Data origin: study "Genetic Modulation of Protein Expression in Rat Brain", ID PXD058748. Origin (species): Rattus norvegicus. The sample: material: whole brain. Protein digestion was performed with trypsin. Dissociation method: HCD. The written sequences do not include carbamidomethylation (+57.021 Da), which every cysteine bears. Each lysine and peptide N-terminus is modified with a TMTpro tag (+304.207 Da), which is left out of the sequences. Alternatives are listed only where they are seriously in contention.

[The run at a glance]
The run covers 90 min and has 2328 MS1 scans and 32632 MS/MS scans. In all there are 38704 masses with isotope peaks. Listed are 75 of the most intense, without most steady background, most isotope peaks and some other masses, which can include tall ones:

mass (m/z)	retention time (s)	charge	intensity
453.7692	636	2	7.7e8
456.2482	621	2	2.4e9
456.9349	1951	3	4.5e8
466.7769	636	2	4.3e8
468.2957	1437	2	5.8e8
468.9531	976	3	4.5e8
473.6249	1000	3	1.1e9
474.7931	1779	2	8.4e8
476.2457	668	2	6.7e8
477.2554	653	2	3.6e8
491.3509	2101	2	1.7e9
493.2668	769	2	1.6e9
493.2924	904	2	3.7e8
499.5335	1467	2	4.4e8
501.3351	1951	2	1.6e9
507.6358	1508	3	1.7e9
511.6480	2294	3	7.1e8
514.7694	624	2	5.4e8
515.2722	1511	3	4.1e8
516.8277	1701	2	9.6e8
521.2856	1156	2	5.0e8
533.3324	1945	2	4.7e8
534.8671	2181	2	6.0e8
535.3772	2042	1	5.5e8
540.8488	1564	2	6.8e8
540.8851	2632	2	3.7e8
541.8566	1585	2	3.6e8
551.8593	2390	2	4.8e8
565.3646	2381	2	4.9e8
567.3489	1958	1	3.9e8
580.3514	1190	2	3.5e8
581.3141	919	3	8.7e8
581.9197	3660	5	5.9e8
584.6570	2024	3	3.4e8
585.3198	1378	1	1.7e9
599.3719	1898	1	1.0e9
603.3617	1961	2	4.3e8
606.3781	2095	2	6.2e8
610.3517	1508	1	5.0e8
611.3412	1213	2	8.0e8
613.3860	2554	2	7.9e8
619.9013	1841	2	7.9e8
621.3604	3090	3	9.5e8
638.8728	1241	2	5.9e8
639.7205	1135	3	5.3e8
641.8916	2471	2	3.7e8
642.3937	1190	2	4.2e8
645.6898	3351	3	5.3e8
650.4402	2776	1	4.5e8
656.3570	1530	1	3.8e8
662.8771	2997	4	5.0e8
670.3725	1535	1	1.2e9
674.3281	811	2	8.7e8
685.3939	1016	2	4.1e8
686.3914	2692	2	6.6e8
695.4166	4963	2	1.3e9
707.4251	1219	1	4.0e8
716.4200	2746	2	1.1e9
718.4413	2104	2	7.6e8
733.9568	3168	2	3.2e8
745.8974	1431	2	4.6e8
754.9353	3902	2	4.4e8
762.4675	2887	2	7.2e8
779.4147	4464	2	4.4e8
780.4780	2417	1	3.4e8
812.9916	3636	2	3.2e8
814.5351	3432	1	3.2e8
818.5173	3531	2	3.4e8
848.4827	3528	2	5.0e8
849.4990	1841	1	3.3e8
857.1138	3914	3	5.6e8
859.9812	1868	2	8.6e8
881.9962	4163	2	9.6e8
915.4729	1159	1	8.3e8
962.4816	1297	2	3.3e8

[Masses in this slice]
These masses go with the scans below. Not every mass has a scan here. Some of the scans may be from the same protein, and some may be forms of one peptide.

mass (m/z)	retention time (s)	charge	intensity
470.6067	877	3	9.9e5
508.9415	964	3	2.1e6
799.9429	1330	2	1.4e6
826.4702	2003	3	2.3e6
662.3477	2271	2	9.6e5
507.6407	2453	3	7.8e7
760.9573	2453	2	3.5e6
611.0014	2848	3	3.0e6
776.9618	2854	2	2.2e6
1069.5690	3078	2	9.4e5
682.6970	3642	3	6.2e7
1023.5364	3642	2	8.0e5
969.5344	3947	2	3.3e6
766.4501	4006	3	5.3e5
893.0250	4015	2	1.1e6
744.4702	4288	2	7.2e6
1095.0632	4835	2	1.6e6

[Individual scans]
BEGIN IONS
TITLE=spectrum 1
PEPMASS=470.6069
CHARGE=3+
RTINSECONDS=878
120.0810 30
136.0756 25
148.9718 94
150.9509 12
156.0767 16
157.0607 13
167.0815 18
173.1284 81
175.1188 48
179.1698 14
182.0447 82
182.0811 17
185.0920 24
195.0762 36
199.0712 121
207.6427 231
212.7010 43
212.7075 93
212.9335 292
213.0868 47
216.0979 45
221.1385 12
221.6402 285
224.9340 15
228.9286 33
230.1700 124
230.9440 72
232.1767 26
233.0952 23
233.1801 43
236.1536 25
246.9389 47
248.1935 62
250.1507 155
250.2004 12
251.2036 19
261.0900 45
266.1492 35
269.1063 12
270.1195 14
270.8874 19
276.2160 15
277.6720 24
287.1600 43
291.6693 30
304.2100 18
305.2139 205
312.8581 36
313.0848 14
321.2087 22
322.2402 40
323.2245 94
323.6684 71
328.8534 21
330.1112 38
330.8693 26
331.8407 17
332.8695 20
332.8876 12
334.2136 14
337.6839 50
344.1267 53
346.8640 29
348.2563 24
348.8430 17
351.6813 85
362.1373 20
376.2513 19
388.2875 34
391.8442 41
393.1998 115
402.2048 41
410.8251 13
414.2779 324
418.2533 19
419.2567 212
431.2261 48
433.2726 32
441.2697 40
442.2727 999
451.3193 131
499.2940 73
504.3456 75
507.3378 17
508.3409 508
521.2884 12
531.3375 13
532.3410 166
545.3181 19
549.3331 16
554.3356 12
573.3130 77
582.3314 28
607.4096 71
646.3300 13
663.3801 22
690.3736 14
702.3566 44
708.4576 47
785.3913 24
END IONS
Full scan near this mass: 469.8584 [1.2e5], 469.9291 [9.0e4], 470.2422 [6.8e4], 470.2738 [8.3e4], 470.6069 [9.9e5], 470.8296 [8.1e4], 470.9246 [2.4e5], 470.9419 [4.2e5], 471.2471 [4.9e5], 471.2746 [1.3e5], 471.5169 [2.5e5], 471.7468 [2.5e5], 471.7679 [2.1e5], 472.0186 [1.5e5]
Peptide: HMETVGK
Match confidence: 98%
Protein: A-kinase anchoring protein 9 (Akap9, A0A0G2K548)
Explained peaks: 442.2727: b1, 508.3409: y2, 414.2779: a1, 221.6402: b1++, 419.2567: y5++, 305.2139: cleaved tag, 451.3193: y1, 393.1998: b4-H2O++, 351.6813: b3++, 573.3130: b2, 607.4096: y3, 344.1267: internal-MET-H2O, 708.4576: y4, 261.0900: internal-ME, 702.3566: b3, 287.1600: b2++, 402.2048: b4++, 785.3913: b4-H2O, 233.0952: internal-ME-CO, 362.1373: internal-MET, 545.3181: a2, 304.2100: y3++

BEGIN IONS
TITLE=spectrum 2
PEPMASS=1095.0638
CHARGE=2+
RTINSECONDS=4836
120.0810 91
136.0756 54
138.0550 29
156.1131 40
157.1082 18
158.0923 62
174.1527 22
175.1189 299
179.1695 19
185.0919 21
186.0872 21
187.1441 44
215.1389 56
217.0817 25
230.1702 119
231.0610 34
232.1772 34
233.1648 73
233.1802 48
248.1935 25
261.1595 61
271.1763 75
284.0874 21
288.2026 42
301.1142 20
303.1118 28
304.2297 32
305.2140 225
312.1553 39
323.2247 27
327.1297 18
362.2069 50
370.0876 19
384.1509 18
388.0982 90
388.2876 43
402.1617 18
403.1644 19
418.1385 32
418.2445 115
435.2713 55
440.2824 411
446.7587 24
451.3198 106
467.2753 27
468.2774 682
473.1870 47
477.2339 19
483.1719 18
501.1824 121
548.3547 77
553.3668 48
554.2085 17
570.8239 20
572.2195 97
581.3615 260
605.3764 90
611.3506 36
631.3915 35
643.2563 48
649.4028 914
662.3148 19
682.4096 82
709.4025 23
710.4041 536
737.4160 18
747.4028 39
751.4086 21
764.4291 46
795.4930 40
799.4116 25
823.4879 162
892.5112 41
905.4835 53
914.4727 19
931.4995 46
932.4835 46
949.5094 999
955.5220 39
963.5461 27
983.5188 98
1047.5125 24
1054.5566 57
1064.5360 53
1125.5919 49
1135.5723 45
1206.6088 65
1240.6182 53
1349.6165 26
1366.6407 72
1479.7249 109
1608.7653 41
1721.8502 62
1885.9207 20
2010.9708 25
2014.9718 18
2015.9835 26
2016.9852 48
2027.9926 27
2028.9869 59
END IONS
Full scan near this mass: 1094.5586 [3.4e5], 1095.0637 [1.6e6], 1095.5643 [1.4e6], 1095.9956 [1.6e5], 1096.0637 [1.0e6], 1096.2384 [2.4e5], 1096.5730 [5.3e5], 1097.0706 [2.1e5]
Peptide: YLEICAADGQDTLFLR
Match confidence: 99%
Protein: Alpha-1-syntrophin (Snta1, A0A8J8Y1B9)
Explained peaks: 949.5094: y8, 649.4028: y5, 468.2774: b1, 710.4041: b3, 440.2824: a1, 175.1189: y1, 581.3615: b2, 305.2140: cleaved tag, 823.4879: b4, 418.2445: y3-NH3, 1479.7249: y13, 983.5188: b5, 120.0810: imm F, 682.4096: a3, 548.3547: y4, 271.1763: y2-NH3, 233.1648: internal-LF-CO, 1366.6407: y12, 1206.6088: y11, 1721.8502: y15, 158.0923: y1-NH3, 261.1595: internal-LF, 1054.5566: b6, 215.1389: internal-TL, 435.2713: y3, 136.0756: imm Y, 1064.5360: y9, 1240.6182: b8, 362.2069: internal-TLF, 1125.5919: b7, 553.3668: a2, 932.4835: y8-NH3, 931.4995: y8-H2O, 764.4291: y6, 1135.5723: y10, 187.1441: internal-TL-CO, 288.2026: y2, 1608.7653: y14, 795.4930: a4, 747.4028: y6-NH3, 955.5220: a5, 631.3915: y5-H2O, 418.1385: internal-CAAD, 303.1118: internal-CAA, 1349.6165: y12-NH3, 217.0817: internal-DT, 1047.5125: y9-NH3, 186.0872: internal-GQ, 301.1142: internal-DGQ, 477.2339: internal-DTLF, 403.1644: internal-EIC, 402.1617: internal-GQDT, 157.1082: y1-H2O

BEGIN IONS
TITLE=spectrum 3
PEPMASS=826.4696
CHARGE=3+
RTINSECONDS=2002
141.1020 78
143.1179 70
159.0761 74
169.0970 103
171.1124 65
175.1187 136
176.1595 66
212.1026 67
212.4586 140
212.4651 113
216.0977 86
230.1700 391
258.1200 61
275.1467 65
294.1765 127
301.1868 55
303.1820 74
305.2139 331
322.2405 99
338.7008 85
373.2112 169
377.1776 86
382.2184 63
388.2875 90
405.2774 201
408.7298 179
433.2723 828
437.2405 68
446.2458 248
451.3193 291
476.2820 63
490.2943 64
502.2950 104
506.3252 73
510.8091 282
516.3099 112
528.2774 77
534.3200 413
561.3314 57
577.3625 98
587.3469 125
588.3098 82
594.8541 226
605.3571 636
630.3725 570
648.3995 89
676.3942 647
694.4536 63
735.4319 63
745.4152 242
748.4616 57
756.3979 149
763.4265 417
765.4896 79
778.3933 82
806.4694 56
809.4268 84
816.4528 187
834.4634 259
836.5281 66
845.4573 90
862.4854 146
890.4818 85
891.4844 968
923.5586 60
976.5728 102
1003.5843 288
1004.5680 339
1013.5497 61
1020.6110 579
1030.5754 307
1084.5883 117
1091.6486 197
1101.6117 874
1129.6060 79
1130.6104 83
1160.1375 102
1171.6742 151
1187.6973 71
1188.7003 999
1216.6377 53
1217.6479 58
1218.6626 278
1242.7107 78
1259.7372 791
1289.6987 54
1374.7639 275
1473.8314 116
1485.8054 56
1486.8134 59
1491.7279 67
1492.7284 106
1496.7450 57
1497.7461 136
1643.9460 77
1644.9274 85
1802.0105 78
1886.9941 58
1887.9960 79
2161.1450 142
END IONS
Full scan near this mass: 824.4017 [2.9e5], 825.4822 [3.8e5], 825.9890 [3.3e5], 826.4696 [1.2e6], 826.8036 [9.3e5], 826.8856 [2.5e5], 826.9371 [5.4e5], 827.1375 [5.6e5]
Peptide: QTAASAGLVDAPAPSAASRK
Match confidence: 99%
Protein: Synapsin-2 (Syn2, Q63537)
Explained peaks: 1188.7003: y9, 891.4844: b7, 433.2723: b1, 1259.7372: y10, 676.3942: b4, 605.3571: b3, 1020.6110: y7, 630.3725: y10++, 763.4265: b5, 534.3200: b2, 1004.5680: b8, 305.2139: cleaved tag, 451.3193: y1, 1003.5843: y7-NH3, 510.8091: y7++, 1218.6626: b10, 1374.7639: y11, 834.4634: b6, 745.4152: b5-H2O, 594.8541: y9++, 405.2774: a1, 1091.6486: y8, 816.4528: b6-H2O, 1171.6742: y9-NH3, 587.3469: b3-H2O, 1473.8314: y12, 516.3099: b2-H2O, 502.2950: y7-NH3++, 169.0970: internal-AP, 976.5728: a8, 577.3625: a3, 648.3995: a4, 216.0977: internal-SAG, 765.4896: y4, 1802.0105: y16, 141.1020: internal-AP-CO, 1242.7107: y10-NH3, 1643.9460: y14, 159.0761: internal-AS, 506.3252: a2, 143.1179: internal-GL-CO, 836.5281: y5, 171.1124: internal-GL, 735.4319: a5, 694.4536: y3, 923.5586: y6, 748.4616: y4-NH3, 806.4694: a6, 1289.6987: b11

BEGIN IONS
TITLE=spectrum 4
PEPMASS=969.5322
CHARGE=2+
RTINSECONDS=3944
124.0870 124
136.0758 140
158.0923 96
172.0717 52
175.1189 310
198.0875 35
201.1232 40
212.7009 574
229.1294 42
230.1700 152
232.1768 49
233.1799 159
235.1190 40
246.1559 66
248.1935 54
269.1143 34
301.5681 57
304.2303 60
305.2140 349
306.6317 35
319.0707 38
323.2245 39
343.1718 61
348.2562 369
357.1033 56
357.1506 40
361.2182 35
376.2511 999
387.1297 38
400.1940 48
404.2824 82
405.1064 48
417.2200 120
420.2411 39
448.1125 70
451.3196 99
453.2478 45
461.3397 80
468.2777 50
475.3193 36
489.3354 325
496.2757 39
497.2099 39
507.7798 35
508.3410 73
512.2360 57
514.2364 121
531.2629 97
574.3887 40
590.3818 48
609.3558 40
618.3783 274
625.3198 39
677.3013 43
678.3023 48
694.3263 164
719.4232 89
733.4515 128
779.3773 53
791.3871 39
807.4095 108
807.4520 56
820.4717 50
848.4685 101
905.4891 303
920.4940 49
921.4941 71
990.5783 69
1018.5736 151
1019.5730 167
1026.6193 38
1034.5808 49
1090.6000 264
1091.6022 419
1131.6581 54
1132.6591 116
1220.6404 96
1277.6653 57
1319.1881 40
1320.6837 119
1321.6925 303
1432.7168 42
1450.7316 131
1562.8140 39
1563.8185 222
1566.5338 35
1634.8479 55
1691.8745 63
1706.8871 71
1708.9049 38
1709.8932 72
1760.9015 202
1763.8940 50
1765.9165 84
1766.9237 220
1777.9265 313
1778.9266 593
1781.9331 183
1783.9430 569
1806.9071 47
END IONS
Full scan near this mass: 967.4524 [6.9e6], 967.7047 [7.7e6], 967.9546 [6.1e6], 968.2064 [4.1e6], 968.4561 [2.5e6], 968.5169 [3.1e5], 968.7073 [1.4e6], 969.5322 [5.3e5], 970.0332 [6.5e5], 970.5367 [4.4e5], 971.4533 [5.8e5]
Peptide: ALETEGLLLYNGNAR
Match confidence: 99%
Protein: Agrin (Agrn, P25304)
Explained peaks: 376.2511: b1, 348.2562: a1, 305.2140: cleaved tag, 489.3354: b2, 175.1189: y1, 905.4891: b6, 618.3783: b3, 1090.6000: y10, 1019.5730: b7 M+1, 694.3263: y6, 1018.5736: b7, 136.0758: imm Y, 514.2364: y5-NH3, 417.2200: y4, 1320.6837: y12, 807.4095: y7, 848.4685: b5, 531.2629: y5, 158.0923: y1-NH3, 719.4232: b4, 461.3397: a2, 990.5783: a7, 246.1559: y2, 343.1718: y3-NH3, 1131.6581: b8, 820.4717: a5, 920.4940: y8, 400.1940: y4-NH3, 590.3818: a3, 677.3013: y6-NH3, 229.1294: y2-NH3, 1432.7168: y13-NH3, 357.1506: internal-NGNA, 1562.8140: y14

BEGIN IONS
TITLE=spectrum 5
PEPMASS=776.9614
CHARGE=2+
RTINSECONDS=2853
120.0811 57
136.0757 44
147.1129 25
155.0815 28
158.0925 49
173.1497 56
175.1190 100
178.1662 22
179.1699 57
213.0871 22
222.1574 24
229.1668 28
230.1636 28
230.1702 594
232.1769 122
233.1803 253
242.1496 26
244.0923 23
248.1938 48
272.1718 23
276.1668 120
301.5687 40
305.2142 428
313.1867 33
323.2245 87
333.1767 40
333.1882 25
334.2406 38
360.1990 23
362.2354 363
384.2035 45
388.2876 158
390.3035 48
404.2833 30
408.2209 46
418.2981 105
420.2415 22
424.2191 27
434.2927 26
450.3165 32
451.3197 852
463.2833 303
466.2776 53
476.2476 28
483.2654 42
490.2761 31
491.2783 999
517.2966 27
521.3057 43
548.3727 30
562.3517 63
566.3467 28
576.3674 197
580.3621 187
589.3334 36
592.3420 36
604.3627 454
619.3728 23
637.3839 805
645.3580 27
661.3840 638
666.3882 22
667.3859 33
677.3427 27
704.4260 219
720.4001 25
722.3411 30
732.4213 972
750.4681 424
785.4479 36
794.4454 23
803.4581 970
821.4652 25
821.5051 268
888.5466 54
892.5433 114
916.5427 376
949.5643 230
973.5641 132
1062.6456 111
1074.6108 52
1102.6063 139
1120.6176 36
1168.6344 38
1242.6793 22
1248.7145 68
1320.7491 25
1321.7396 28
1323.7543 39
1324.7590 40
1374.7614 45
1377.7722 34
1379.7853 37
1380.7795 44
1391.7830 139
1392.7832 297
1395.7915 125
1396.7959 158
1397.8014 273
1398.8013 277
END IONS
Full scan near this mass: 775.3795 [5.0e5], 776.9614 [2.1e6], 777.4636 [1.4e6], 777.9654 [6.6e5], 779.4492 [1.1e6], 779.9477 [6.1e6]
Peptide: GELGAALGEK
Match confidence: 99%
Protein: A-kinase anchoring protein 9 (Akap9, A0A0G2K548)
Explained peaks: 491.2783: b2, 732.4213: b5, 803.4581: b6, 451.3197: y1, 637.3839: y3, 661.3840: b4, 604.3627: b3, 305.2142: cleaved tag, 750.4681: y4, 916.5427: b7, 362.2354: b1, 463.2833: a2, 821.5051: y5, 949.5643: y7, 704.4260: a5, 576.3674: a3, 580.3621: y2, 1102.6063: b9, 973.5641: b8, 892.5433: y6, 1062.6456: y8, 562.3517: y2-H2O, 888.5466: a7, 466.2776: y7-H2O++, 1074.6108: a9, 334.2406: a1, 785.4479: b6-H2O, 313.1867: internal-LGAA, 242.1496: internal-LGA, 434.2927: y1-NH3, 619.3728: y3-H2O

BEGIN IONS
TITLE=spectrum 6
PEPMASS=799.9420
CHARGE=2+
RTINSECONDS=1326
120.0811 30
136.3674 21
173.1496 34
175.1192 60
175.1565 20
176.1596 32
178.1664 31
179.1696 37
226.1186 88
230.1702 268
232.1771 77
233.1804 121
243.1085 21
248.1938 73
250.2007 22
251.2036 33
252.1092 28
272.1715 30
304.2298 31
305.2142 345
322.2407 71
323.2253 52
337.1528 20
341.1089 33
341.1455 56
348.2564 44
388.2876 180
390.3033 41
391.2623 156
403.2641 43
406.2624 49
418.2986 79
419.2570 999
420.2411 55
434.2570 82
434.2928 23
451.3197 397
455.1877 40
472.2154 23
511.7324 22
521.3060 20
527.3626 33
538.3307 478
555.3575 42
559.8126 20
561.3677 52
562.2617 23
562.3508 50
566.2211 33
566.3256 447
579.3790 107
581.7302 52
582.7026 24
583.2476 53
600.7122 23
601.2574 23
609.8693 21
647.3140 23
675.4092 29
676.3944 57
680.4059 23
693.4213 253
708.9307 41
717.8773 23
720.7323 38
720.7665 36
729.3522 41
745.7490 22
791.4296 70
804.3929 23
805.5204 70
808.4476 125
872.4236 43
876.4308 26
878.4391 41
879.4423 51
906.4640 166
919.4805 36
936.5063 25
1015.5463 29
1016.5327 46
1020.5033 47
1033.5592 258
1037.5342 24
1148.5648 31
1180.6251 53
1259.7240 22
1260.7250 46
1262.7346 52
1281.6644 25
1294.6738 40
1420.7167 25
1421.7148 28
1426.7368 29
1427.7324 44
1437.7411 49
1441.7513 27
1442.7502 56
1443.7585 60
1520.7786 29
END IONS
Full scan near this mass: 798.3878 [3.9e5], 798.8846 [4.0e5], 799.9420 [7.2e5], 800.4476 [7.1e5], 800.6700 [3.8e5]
Peptide: NFPQDNQK
Match confidence: 99%
Protein: ubiquitinyl hydrolase 1 (Usp32, A0ABK0LXJ2)
Explained peaks: 419.2570: b1, 538.3307: a2, 566.3256: b2, 451.3197: y1, 305.2142: cleaved tag, 1033.5592: y6, 693.4213: y3, 906.4640: b5, 391.2623: a1, 808.4476: y4, 579.3790: y2, 226.1186: internal-PQ, 791.4296: b4, 676.3944: y3-NH3, 341.1455: internal-PQD, 583.2476: internal-PQDNQ, 1180.6251: y7, 561.3677: y2-H2O, 562.3508: y2-NH3, 1020.5033: b6, 1016.5327: y6-NH3, 455.1877: internal-PQDN, 919.4805: y5-NH3, 1148.5648: b7, 120.0811: imm F, 675.4092: y3-H2O, 1015.5463: y6-H2O, 936.5063: y5, 434.2928: y1-NH3, 243.1085: internal-NQ

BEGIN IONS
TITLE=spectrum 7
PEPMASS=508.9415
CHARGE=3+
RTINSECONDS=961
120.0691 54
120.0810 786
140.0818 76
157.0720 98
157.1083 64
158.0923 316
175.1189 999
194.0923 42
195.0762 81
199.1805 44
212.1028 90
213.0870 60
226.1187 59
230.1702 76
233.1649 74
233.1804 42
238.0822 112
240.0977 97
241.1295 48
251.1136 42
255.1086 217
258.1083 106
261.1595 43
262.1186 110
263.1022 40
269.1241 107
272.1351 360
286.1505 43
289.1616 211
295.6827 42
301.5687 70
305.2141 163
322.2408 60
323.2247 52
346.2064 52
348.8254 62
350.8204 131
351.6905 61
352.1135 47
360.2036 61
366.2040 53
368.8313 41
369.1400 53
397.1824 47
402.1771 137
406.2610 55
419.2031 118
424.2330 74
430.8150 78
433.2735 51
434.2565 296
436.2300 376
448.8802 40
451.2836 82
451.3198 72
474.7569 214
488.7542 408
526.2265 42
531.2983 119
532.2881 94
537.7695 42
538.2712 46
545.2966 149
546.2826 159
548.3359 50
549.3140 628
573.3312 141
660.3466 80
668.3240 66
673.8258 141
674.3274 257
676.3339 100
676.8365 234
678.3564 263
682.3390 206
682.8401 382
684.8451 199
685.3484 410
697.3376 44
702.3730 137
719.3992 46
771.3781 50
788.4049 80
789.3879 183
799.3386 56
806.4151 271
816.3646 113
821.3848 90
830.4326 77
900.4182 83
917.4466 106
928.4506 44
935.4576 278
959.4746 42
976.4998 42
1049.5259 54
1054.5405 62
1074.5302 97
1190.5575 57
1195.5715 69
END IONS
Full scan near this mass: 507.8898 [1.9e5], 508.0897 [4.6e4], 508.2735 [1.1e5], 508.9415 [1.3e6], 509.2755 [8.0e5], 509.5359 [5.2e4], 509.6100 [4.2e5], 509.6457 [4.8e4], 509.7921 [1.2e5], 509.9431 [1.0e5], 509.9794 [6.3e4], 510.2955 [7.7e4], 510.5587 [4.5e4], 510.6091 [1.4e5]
Peptide: EREQELFNR
Match confidence: 99%
Protein: RNA polymerase-associated protein RTF1 homolog (Rtf1, A0A8I6AGX2)
Explained peaks: 175.1189: y1, 120.0810: imm F, 549.3140: y4, 488.7542: b5++, 436.2300: y3, 272.1351: y2-NH3, 158.0923: y1-NH3, 434.2565: b1, 935.4576: y7, 806.4151: y6, 678.3564: y5, 289.1616: y2, 789.3879: y6-NH3, 305.2141: cleaved tag, 546.2826: y8++, 545.2966: b6++, 573.3312: b2-NH3, 702.3730: b3-NH3, 419.2031: y3-NH3, 262.1186: internal-FN, 917.4466: y7-H2O, 258.1083: internal-EQ, 240.0977: internal-EQ-H2O, 1074.5302: y8-NH3, 532.2881: y4-NH3, 660.3466: y5-H2O, 788.4049: y6-H2O, 830.4326: b4-NH3, 424.2330: b4++, 233.1649: internal-LF-CO, 157.1083: y1-H2O, 351.6905: b3-NH3++, 360.2036: b3++, 406.2610: a1, 538.2712: y8-NH3++ M+1, 719.3992: b3, 286.1505: internal-RE, 261.1595: internal-LF, 537.7695: y8-NH3++, 295.6827: b2++, 959.4746: b5-NH3, 976.4998: b5

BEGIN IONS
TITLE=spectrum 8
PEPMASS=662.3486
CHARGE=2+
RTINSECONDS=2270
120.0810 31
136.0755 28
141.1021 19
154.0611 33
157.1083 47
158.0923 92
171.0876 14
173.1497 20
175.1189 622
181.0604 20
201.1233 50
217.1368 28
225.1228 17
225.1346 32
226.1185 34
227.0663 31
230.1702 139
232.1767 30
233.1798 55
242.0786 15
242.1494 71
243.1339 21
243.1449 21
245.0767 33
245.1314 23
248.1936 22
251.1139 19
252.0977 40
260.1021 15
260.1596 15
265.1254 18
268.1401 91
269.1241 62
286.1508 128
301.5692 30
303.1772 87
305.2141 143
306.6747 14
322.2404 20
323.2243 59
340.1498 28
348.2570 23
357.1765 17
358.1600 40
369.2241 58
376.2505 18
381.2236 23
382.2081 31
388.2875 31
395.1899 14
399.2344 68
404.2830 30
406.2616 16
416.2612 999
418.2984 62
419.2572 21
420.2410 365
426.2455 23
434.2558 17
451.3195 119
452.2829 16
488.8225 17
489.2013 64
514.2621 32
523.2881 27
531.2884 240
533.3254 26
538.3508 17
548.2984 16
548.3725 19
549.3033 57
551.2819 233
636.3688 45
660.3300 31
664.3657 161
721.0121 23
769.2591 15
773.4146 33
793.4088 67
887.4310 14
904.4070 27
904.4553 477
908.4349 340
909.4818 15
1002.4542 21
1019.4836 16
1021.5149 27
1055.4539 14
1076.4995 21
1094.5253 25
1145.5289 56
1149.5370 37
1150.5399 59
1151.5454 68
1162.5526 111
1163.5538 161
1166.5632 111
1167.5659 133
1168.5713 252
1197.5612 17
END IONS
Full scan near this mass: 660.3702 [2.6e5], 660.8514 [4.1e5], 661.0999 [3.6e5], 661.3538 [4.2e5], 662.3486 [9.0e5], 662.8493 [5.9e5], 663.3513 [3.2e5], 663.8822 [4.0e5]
Peptide: DMIEDIQR
Match confidence: 99%
Protein: Caspase-9 (Casp9, A0A9K3Y7W8)
Explained peaks: 416.2612: y3, 175.1189: y1, 904.4553: y7, 420.2410: b1, 908.4349: b5, 531.2884: y4, 551.2819: b2, 664.3657: b3, 305.2141: cleaved tag, 286.1508: y2-NH3, 158.0923: y1-NH3, 303.1772: y2, 242.1494: internal-IQ, 399.2344: y3-NH3, 793.4088: b4, 489.2013: internal-MIED, 157.1083: y1-H2O, 636.3688: a3, 358.1600: internal-IED, 773.4146: y6, 245.0767: internal-ED, 514.2621: y4-NH3, 660.3300: y5, 227.0663: internal-ED-H2O, 340.1498: internal-IED-H2O, 217.1368: internal-MI-CO, 523.2881: a2, 1021.5149: b6, 245.1314: internal-MI, 243.1339: internal-IE, 357.1765: internal-DIQ, 225.1228: internal-IE-H2O, 887.4310: y7-NH3

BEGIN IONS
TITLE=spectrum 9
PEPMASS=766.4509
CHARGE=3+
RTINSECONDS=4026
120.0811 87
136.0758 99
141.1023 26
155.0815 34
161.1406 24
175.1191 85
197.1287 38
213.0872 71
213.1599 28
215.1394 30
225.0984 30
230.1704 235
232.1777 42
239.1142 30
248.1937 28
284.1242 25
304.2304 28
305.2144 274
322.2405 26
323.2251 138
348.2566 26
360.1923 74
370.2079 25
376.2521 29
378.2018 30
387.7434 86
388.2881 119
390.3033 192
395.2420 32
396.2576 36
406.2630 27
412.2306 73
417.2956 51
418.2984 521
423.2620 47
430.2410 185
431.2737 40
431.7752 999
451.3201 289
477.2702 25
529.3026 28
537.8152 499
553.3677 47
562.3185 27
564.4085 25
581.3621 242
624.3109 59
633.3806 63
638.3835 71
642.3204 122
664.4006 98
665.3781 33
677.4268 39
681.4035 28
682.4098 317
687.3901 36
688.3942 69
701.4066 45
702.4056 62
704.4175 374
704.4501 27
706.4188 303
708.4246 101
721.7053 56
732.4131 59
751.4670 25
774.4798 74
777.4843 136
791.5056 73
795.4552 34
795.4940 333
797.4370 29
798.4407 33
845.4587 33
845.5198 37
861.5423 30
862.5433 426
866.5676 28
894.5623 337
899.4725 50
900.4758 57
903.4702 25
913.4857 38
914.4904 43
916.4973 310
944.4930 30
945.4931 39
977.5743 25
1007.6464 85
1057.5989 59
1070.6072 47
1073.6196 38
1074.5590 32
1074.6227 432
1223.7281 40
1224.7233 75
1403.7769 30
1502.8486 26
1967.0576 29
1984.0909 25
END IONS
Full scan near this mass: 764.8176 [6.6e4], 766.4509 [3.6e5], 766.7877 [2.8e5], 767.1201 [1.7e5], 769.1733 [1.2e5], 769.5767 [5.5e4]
Peptide: LYTLVLTDPDAPSRK
Match confidence: 99%
Protein: Phosphatidylethanolamine-binding protein 1 (Pebp1, P31044)
Explained peaks: 431.7752: y5++, 418.2984: b1, 537.8152: y7++, 1074.6227: y7, 862.5433: y5, 894.5623: b5, 795.4940: b4, 682.4098: b3, 451.3201: y1, 305.2144: cleaved tag, 581.3621: b2, 390.3033: a1, 777.4843: b4-H2O, 136.0758: imm Y, 664.4006: b3-H2O, 387.7434: y4-NH3++, 1007.6464: b6, 774.4798: y4-NH3, 360.1923: internal-YTL-H2O, 412.2306: internal-APSR, 791.5056: y4, 213.0872: internal-DP, 1057.5989: y7-NH3, 624.3109: internal-PDAPSR, 423.2620: y5-NH3++, 553.3677: a2, 1223.7281: b8, 677.4268: y3-NH3, 197.1287: internal-TL-H2O, 845.5198: y5-NH3, 396.2576: y4++, 215.1394: internal-TL, 1403.7769: y10, 378.2018: internal-YTL, 529.3026: y7-NH3++, 866.5676: a5, 213.1599: internal-LV, 1502.8486: y11, 477.2702: internal-YTLV, 977.5743: y6, 284.1242: internal-PDA

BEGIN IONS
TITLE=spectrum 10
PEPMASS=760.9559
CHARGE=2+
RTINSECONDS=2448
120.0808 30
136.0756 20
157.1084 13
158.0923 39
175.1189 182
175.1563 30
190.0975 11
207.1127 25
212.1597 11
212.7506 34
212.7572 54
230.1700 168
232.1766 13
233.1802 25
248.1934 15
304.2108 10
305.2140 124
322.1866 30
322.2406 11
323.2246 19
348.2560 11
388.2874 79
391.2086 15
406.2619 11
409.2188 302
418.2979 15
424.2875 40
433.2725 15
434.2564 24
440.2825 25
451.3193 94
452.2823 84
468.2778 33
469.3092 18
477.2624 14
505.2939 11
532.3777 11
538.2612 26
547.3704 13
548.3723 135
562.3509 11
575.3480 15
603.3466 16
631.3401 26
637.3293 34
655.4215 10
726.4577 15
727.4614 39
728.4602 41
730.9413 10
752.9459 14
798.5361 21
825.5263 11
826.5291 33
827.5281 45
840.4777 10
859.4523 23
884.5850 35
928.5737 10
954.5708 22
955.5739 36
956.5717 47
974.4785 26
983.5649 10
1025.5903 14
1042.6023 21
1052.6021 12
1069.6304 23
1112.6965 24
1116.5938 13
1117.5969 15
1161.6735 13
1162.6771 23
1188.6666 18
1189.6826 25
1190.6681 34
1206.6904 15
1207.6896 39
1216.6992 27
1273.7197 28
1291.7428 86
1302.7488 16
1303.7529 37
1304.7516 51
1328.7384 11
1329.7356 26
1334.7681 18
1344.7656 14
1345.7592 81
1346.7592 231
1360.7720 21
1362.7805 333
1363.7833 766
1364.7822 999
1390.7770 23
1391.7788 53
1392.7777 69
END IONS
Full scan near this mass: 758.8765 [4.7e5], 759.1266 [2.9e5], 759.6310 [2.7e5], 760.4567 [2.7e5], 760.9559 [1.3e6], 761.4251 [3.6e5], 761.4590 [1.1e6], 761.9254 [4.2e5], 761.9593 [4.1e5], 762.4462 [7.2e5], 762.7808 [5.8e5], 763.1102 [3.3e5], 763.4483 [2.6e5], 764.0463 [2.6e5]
Peptide: FKVESFR
Match confidence: 99%
Protein: Phosphatidylethanolamine-binding protein 1 (Pebp1, P31044)
Explained peaks: 409.2188: y3, 175.1189: y1, 305.2140: cleaved tag, 452.2823: b1, 424.2875: a1, 158.0923: y1-NH3, 884.5850: b2, 637.3293: y5, 322.1866: y2, 120.0808: imm F, 538.2612: y4, 1112.6965: b4, 1069.6304: y6, 391.2086: y3-H2O, 157.1084: y1-H2O, 1052.6021: y6-NH3

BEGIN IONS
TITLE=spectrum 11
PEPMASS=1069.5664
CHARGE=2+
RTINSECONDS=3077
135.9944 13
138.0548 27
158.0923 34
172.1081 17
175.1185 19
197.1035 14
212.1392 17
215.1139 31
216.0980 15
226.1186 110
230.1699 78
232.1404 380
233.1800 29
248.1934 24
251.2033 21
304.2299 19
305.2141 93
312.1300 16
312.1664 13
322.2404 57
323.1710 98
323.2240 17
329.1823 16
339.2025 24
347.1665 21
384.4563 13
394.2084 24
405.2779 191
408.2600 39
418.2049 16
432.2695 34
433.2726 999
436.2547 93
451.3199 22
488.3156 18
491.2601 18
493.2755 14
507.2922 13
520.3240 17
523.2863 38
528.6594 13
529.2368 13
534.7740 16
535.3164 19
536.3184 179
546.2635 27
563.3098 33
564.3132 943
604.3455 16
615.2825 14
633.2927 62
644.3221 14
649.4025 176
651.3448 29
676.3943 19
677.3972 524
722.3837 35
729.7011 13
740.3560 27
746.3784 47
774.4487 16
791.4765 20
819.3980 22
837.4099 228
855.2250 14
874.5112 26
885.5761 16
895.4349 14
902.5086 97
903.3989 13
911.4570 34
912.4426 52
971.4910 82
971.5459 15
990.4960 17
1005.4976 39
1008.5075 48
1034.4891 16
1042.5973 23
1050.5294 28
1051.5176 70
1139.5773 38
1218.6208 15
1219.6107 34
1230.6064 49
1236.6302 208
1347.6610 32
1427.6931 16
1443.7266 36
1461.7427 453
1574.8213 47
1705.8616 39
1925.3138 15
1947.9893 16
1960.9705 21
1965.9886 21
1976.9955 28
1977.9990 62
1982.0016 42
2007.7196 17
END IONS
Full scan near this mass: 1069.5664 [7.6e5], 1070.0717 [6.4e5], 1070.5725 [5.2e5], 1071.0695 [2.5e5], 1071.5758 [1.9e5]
Peptide: QMLPQPAPPQLSQADGR
Match confidence: 99%
Protein: non-specific serine/threonine protein kinase (Ttbk1, A0A8I5ZQS3)
Explained peaks: 433.2726: b1, 564.3132: b2, 677.3972: b3, 1461.7427: y14, 232.1404: y2, 1236.6302: y12, 405.2779: a1, 536.3184: a2, 649.4025: a3, 226.1186: internal-PQ, 323.1710: internal-PQP, 902.5086: b5, 436.2547: internal-LPQP, 305.2141: cleaved tag, 971.4910: y9, 1051.5176: y10-NH3, 633.2927: y6, 746.3784: y7, 1574.8213: y15, 1705.8616: y16, 523.2863: internal-PPQLS, 1139.5773: y11, 1443.7266: y14-H2O, 158.0923: y1-NH3, 1219.6107: y12-NH3, 1347.6610: y13-NH3, 215.1139: y2-NH3, 651.3448: internal-PPQLSQ, 1050.5294: y10-H2O, 546.2635: y5, 874.5112: a5, 339.2025: internal-LPQ, 394.2084: internal-PQPA, 347.1665: y3, 175.1185: y1, 491.2601: internal-PQPAP, 534.7740: y10++, 604.3455: internal-PAPPQL, 329.1823: internal-QLS, 774.4487: b4, 418.2049: y4, 216.0980: internal-SQ, 1218.6208: y12-H2O, 615.2825: y6-H2O, 529.2368: y5-NH3

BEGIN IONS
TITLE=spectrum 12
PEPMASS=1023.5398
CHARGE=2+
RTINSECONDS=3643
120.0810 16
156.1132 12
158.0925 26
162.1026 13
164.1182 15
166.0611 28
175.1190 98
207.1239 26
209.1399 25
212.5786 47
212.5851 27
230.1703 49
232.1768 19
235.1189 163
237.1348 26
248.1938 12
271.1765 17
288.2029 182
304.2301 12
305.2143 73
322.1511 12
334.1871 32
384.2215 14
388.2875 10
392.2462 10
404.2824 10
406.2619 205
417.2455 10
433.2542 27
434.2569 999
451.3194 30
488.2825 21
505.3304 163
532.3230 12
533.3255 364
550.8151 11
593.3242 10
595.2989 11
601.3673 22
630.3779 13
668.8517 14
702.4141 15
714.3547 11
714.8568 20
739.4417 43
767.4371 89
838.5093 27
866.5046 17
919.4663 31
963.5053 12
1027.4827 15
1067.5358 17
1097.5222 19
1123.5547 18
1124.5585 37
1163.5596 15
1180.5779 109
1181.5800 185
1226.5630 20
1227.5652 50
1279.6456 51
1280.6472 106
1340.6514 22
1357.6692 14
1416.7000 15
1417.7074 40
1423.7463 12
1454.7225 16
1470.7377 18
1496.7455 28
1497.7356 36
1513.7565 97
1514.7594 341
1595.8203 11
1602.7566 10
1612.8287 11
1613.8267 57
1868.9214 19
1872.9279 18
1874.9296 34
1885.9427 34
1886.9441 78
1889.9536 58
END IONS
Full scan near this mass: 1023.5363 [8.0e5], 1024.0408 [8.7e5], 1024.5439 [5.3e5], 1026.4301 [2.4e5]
Peptide: EVPHVGGFGCTLAELR
Match confidence: 99%
Protein: Plasma membrane calcium-transporting ATPase 3 (Atp2b3, Q64568)
Explained peaks: 434.2569: b1, 533.3255: b2, 406.2619: a1, 288.2029: y2, 235.1189: internal-PH, 505.3304: a2, 1180.5779: y11, 175.1190: y1, 1513.7565: y14, 767.4371: b4, 305.2143: cleaved tag, 1279.6456: y12, 739.4417: a4, 334.1871: internal-VPH, 919.4663: y8, 838.5093: a5, 433.2542: internal-VPHV, 158.0925: y1-NH3, 207.1239: internal-PH-CO, 237.1348: internal-HV, 209.1399: internal-HV-CO, 601.3673: y5, 488.2825: y4, 1123.5547: y10, 866.5046: b5, 271.1765: y2-NH3, 120.0810: imm F, 702.4141: y6, 1163.5596: y11-NH3, 1416.7000: y13, 630.3779: b3, 1612.8287: y15, 595.2989: internal-PHVGGF, 714.3547: b11-H2O++, 417.2455: y3

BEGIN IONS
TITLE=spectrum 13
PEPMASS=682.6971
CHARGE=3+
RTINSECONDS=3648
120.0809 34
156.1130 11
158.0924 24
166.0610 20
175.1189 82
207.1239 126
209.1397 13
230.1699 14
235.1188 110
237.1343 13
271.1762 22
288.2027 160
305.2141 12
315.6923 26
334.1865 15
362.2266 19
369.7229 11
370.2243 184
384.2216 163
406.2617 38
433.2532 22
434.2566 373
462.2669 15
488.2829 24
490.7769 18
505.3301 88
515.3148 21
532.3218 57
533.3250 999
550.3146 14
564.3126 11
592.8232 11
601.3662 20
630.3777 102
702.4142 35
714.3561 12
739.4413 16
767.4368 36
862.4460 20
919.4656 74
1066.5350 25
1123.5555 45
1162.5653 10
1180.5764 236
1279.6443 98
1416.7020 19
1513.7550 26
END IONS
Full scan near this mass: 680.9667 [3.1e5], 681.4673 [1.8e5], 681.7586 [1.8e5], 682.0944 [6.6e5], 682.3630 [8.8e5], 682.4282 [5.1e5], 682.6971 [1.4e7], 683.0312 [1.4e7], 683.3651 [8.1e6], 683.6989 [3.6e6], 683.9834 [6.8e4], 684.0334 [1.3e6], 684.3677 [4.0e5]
Same neutral mass as scan 12, at another charge and at about the same time. Shared peaks include scan 12's y5, y6, y8, y10, y11, y12, y13 and y14.
Peptide: EVPHVGGFGCTLAELR
Match confidence: 99%
Protein: Plasma membrane calcium-transporting ATPase 3 (Atp2b3, Q64568)
Explained peaks: 533.3250: b2, 434.2566: b1, 1180.5764: y11, 384.2216: b4++, 288.2027: y2, 207.1239: internal-PH-CO, 235.1188: internal-PH, 630.3777: b3, 1279.6443: y12, 505.3301: a2, 175.1189: y1, 919.4656: y8, 1123.5555: y10, 406.2617: a1, 767.4368: b4, 702.4142: y6, 120.0809: imm F, 1513.7550: y14, 1066.5350: y9, 488.2829: y4, 158.0924: y1-NH3, 433.2532: internal-VPHV, 271.1762: y2-NH3, 515.3148: b2-H2O, 601.3662: y5, 862.4460: y7, 1416.7020: y13, 490.7769: b7++, 739.4413: a4, 334.1865: internal-VPH, 462.2669: b6++, 209.1397: internal-HV-CO, 237.1343: internal-HV, 305.2141: cleaved tag, 714.3561: b11-H2O++, 592.8232: b9++, 564.3126: b8++, 1162.5653: y11-H2O

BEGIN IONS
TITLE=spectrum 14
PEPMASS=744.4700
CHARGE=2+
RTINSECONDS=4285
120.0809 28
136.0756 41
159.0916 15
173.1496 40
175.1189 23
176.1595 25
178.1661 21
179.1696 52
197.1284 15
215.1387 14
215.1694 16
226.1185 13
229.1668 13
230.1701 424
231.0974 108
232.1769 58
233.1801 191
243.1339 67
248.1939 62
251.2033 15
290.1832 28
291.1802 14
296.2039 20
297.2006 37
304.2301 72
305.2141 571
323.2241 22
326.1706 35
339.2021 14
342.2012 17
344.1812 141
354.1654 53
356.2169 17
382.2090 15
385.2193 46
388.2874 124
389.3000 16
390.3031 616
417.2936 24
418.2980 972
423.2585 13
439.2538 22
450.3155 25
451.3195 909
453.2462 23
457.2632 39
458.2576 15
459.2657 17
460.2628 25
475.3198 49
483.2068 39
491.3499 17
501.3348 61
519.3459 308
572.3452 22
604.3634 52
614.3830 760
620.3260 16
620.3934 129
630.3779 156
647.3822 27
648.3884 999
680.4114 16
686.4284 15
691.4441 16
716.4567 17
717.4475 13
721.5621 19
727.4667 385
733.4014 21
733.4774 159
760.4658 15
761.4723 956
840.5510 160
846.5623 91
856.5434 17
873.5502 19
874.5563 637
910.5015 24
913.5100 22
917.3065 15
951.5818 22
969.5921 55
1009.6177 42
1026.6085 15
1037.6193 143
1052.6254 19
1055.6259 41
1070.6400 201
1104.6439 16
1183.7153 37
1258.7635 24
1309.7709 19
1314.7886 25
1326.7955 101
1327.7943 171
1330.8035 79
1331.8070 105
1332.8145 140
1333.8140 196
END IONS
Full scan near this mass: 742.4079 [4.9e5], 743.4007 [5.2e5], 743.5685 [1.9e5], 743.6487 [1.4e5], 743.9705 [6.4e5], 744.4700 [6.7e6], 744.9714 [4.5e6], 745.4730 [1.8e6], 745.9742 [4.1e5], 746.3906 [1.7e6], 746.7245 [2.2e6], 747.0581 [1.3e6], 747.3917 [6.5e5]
Peptide: ITELLYK
Match confidence: 85%
Alternative assignments: LTEILYK 10%
Protein: Leucine-rich PPR motif-containing protein, mitochondrial (Lrpprc, Q5SGE0)
Explained peaks (best match): 648.3884: b3, 418.2980: b1, 761.4723: b4, 451.3195: y1, 614.3830: y2, 874.5563: b5, 390.3031: a1, 305.2141: cleaved tag, 727.4667: y3, 519.3459: b2, 1070.6400: y6, 840.5510: y4, 733.4774: a4, 630.3779: b3-H2O, 1037.6193: b6, 344.1812: internal-TEL, 620.3934: a3, 231.0974: internal-TE, 846.5623: a5, 243.1339: internal-EL, 501.3348: b2-H2O, 969.5921: y5, 1009.6177: a6, 136.0756: imm Y, 457.2632: internal-TELL, 326.1706: internal-TEL-H2O, 951.5818: y5-H2O, 1052.6254: y6-H2O, 856.5434: b5-H2O, 491.3499: a2, 356.2169: internal-ELL, 215.1387: internal-EL-CO

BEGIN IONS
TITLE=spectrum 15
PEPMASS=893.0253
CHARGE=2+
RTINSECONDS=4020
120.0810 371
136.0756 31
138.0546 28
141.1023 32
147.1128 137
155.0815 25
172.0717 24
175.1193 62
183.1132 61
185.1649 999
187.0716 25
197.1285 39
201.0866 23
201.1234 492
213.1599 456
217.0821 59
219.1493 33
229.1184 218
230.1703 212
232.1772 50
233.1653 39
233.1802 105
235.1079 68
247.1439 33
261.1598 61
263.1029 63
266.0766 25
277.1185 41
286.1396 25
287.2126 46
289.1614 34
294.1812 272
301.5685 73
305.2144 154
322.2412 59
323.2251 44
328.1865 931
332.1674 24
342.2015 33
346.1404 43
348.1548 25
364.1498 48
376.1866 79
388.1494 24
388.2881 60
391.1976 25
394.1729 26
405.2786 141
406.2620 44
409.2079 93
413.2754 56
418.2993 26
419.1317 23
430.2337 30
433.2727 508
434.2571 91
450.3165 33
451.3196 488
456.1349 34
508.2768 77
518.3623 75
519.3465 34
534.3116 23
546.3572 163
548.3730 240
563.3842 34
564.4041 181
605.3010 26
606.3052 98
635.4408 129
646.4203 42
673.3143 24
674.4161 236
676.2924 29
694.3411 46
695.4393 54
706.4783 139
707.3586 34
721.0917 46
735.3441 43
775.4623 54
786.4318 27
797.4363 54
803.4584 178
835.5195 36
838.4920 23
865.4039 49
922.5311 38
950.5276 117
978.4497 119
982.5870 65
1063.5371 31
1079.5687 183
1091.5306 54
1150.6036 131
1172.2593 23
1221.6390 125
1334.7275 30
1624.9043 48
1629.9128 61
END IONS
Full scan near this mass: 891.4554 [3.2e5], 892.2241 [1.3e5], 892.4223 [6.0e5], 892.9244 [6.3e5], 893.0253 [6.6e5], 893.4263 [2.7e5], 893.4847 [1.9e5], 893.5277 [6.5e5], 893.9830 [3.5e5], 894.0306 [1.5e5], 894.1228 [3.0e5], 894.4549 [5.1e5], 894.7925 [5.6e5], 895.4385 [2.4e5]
Peptide: QLQEFEAAIK
Match confidence: 99%
Protein: A-kinase anchoring protein 9 (Akap9, A0A0G2K548)
Explained peaks: 433.2727: b1, 451.3196: y1, 120.0810: imm F, 674.4161: b3, 1079.5687: b6, 564.4041: y2, 803.4584: b4, 546.3572: b2, 305.2144: cleaved tag, 405.2786: a1, 706.4783: y4, 1150.6036: b7, 635.4408: y3, 1221.6390: b8, 950.5276: b5, 518.3623: a2, 982.5870: y6, 775.4623: a4, 646.4203: a3, 922.5311: a5, 835.5195: y5, 1334.7275: b9, 786.4318: b4-NH3, 348.1548: internal-FEA
Probable second peptide in the scan: EGDEWGIFPK/2 at m/z 893.49, with 548.3730: y2, 606.3052: b3, 695.4393: y3, 735.3441: b4, 978.4497: b6, 1091.5306: b7

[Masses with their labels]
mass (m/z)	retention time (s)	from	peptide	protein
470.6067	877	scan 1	HMETVGK	Akap9
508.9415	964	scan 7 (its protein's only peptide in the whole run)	EREQELFNR	Rtf1 (rests on one peptide)
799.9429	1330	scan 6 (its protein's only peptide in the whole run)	NFPQDNQK	Usp32 (rests on one peptide)
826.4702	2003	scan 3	QTAASAGLVDAPAPSAASRK	Syn2
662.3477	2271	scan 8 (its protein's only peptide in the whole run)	DMIEDIQR	Casp9 (rests on one peptide)
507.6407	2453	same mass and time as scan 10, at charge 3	FKVESFR	Pebp1
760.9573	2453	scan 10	FKVESFR	Pebp1
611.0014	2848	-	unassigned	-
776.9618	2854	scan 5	GELGAALGEK	Akap9
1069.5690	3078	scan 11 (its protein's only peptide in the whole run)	QMLPQPAPPQLSQADGR	Ttbk1 (rests on one peptide)
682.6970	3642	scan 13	EVPHVGGFGCTLAELR	Atp2b3
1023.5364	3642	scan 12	EVPHVGGFGCTLAELR	Atp2b3
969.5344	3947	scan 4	ALETEGLLLYNGNAR	Agrn
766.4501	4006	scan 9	LYTLVLTDPDAPSRK	Pebp1
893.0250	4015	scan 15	QLQEFEAAIK	Akap9
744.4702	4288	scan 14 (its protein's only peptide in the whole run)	ITELLYK	Lrpprc (rests on one peptide)
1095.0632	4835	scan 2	YLEICAADGQDTLFLR	Snta1

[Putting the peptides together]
- Scans 1, 5 and 15: 3 peptides of A-kinase anchoring protein 9 (Akap9, A0A0G2K548). These scans cover residues 179-188, 494-503 and 2585-2591 of its 3847 residues.
- Scans 9 and 10: 2 peptides of Phosphatidylethanolamine-binding protein 1 (Pebp1, P31044). These scans cover residues 63-77 and 149-155 of its 187 residues.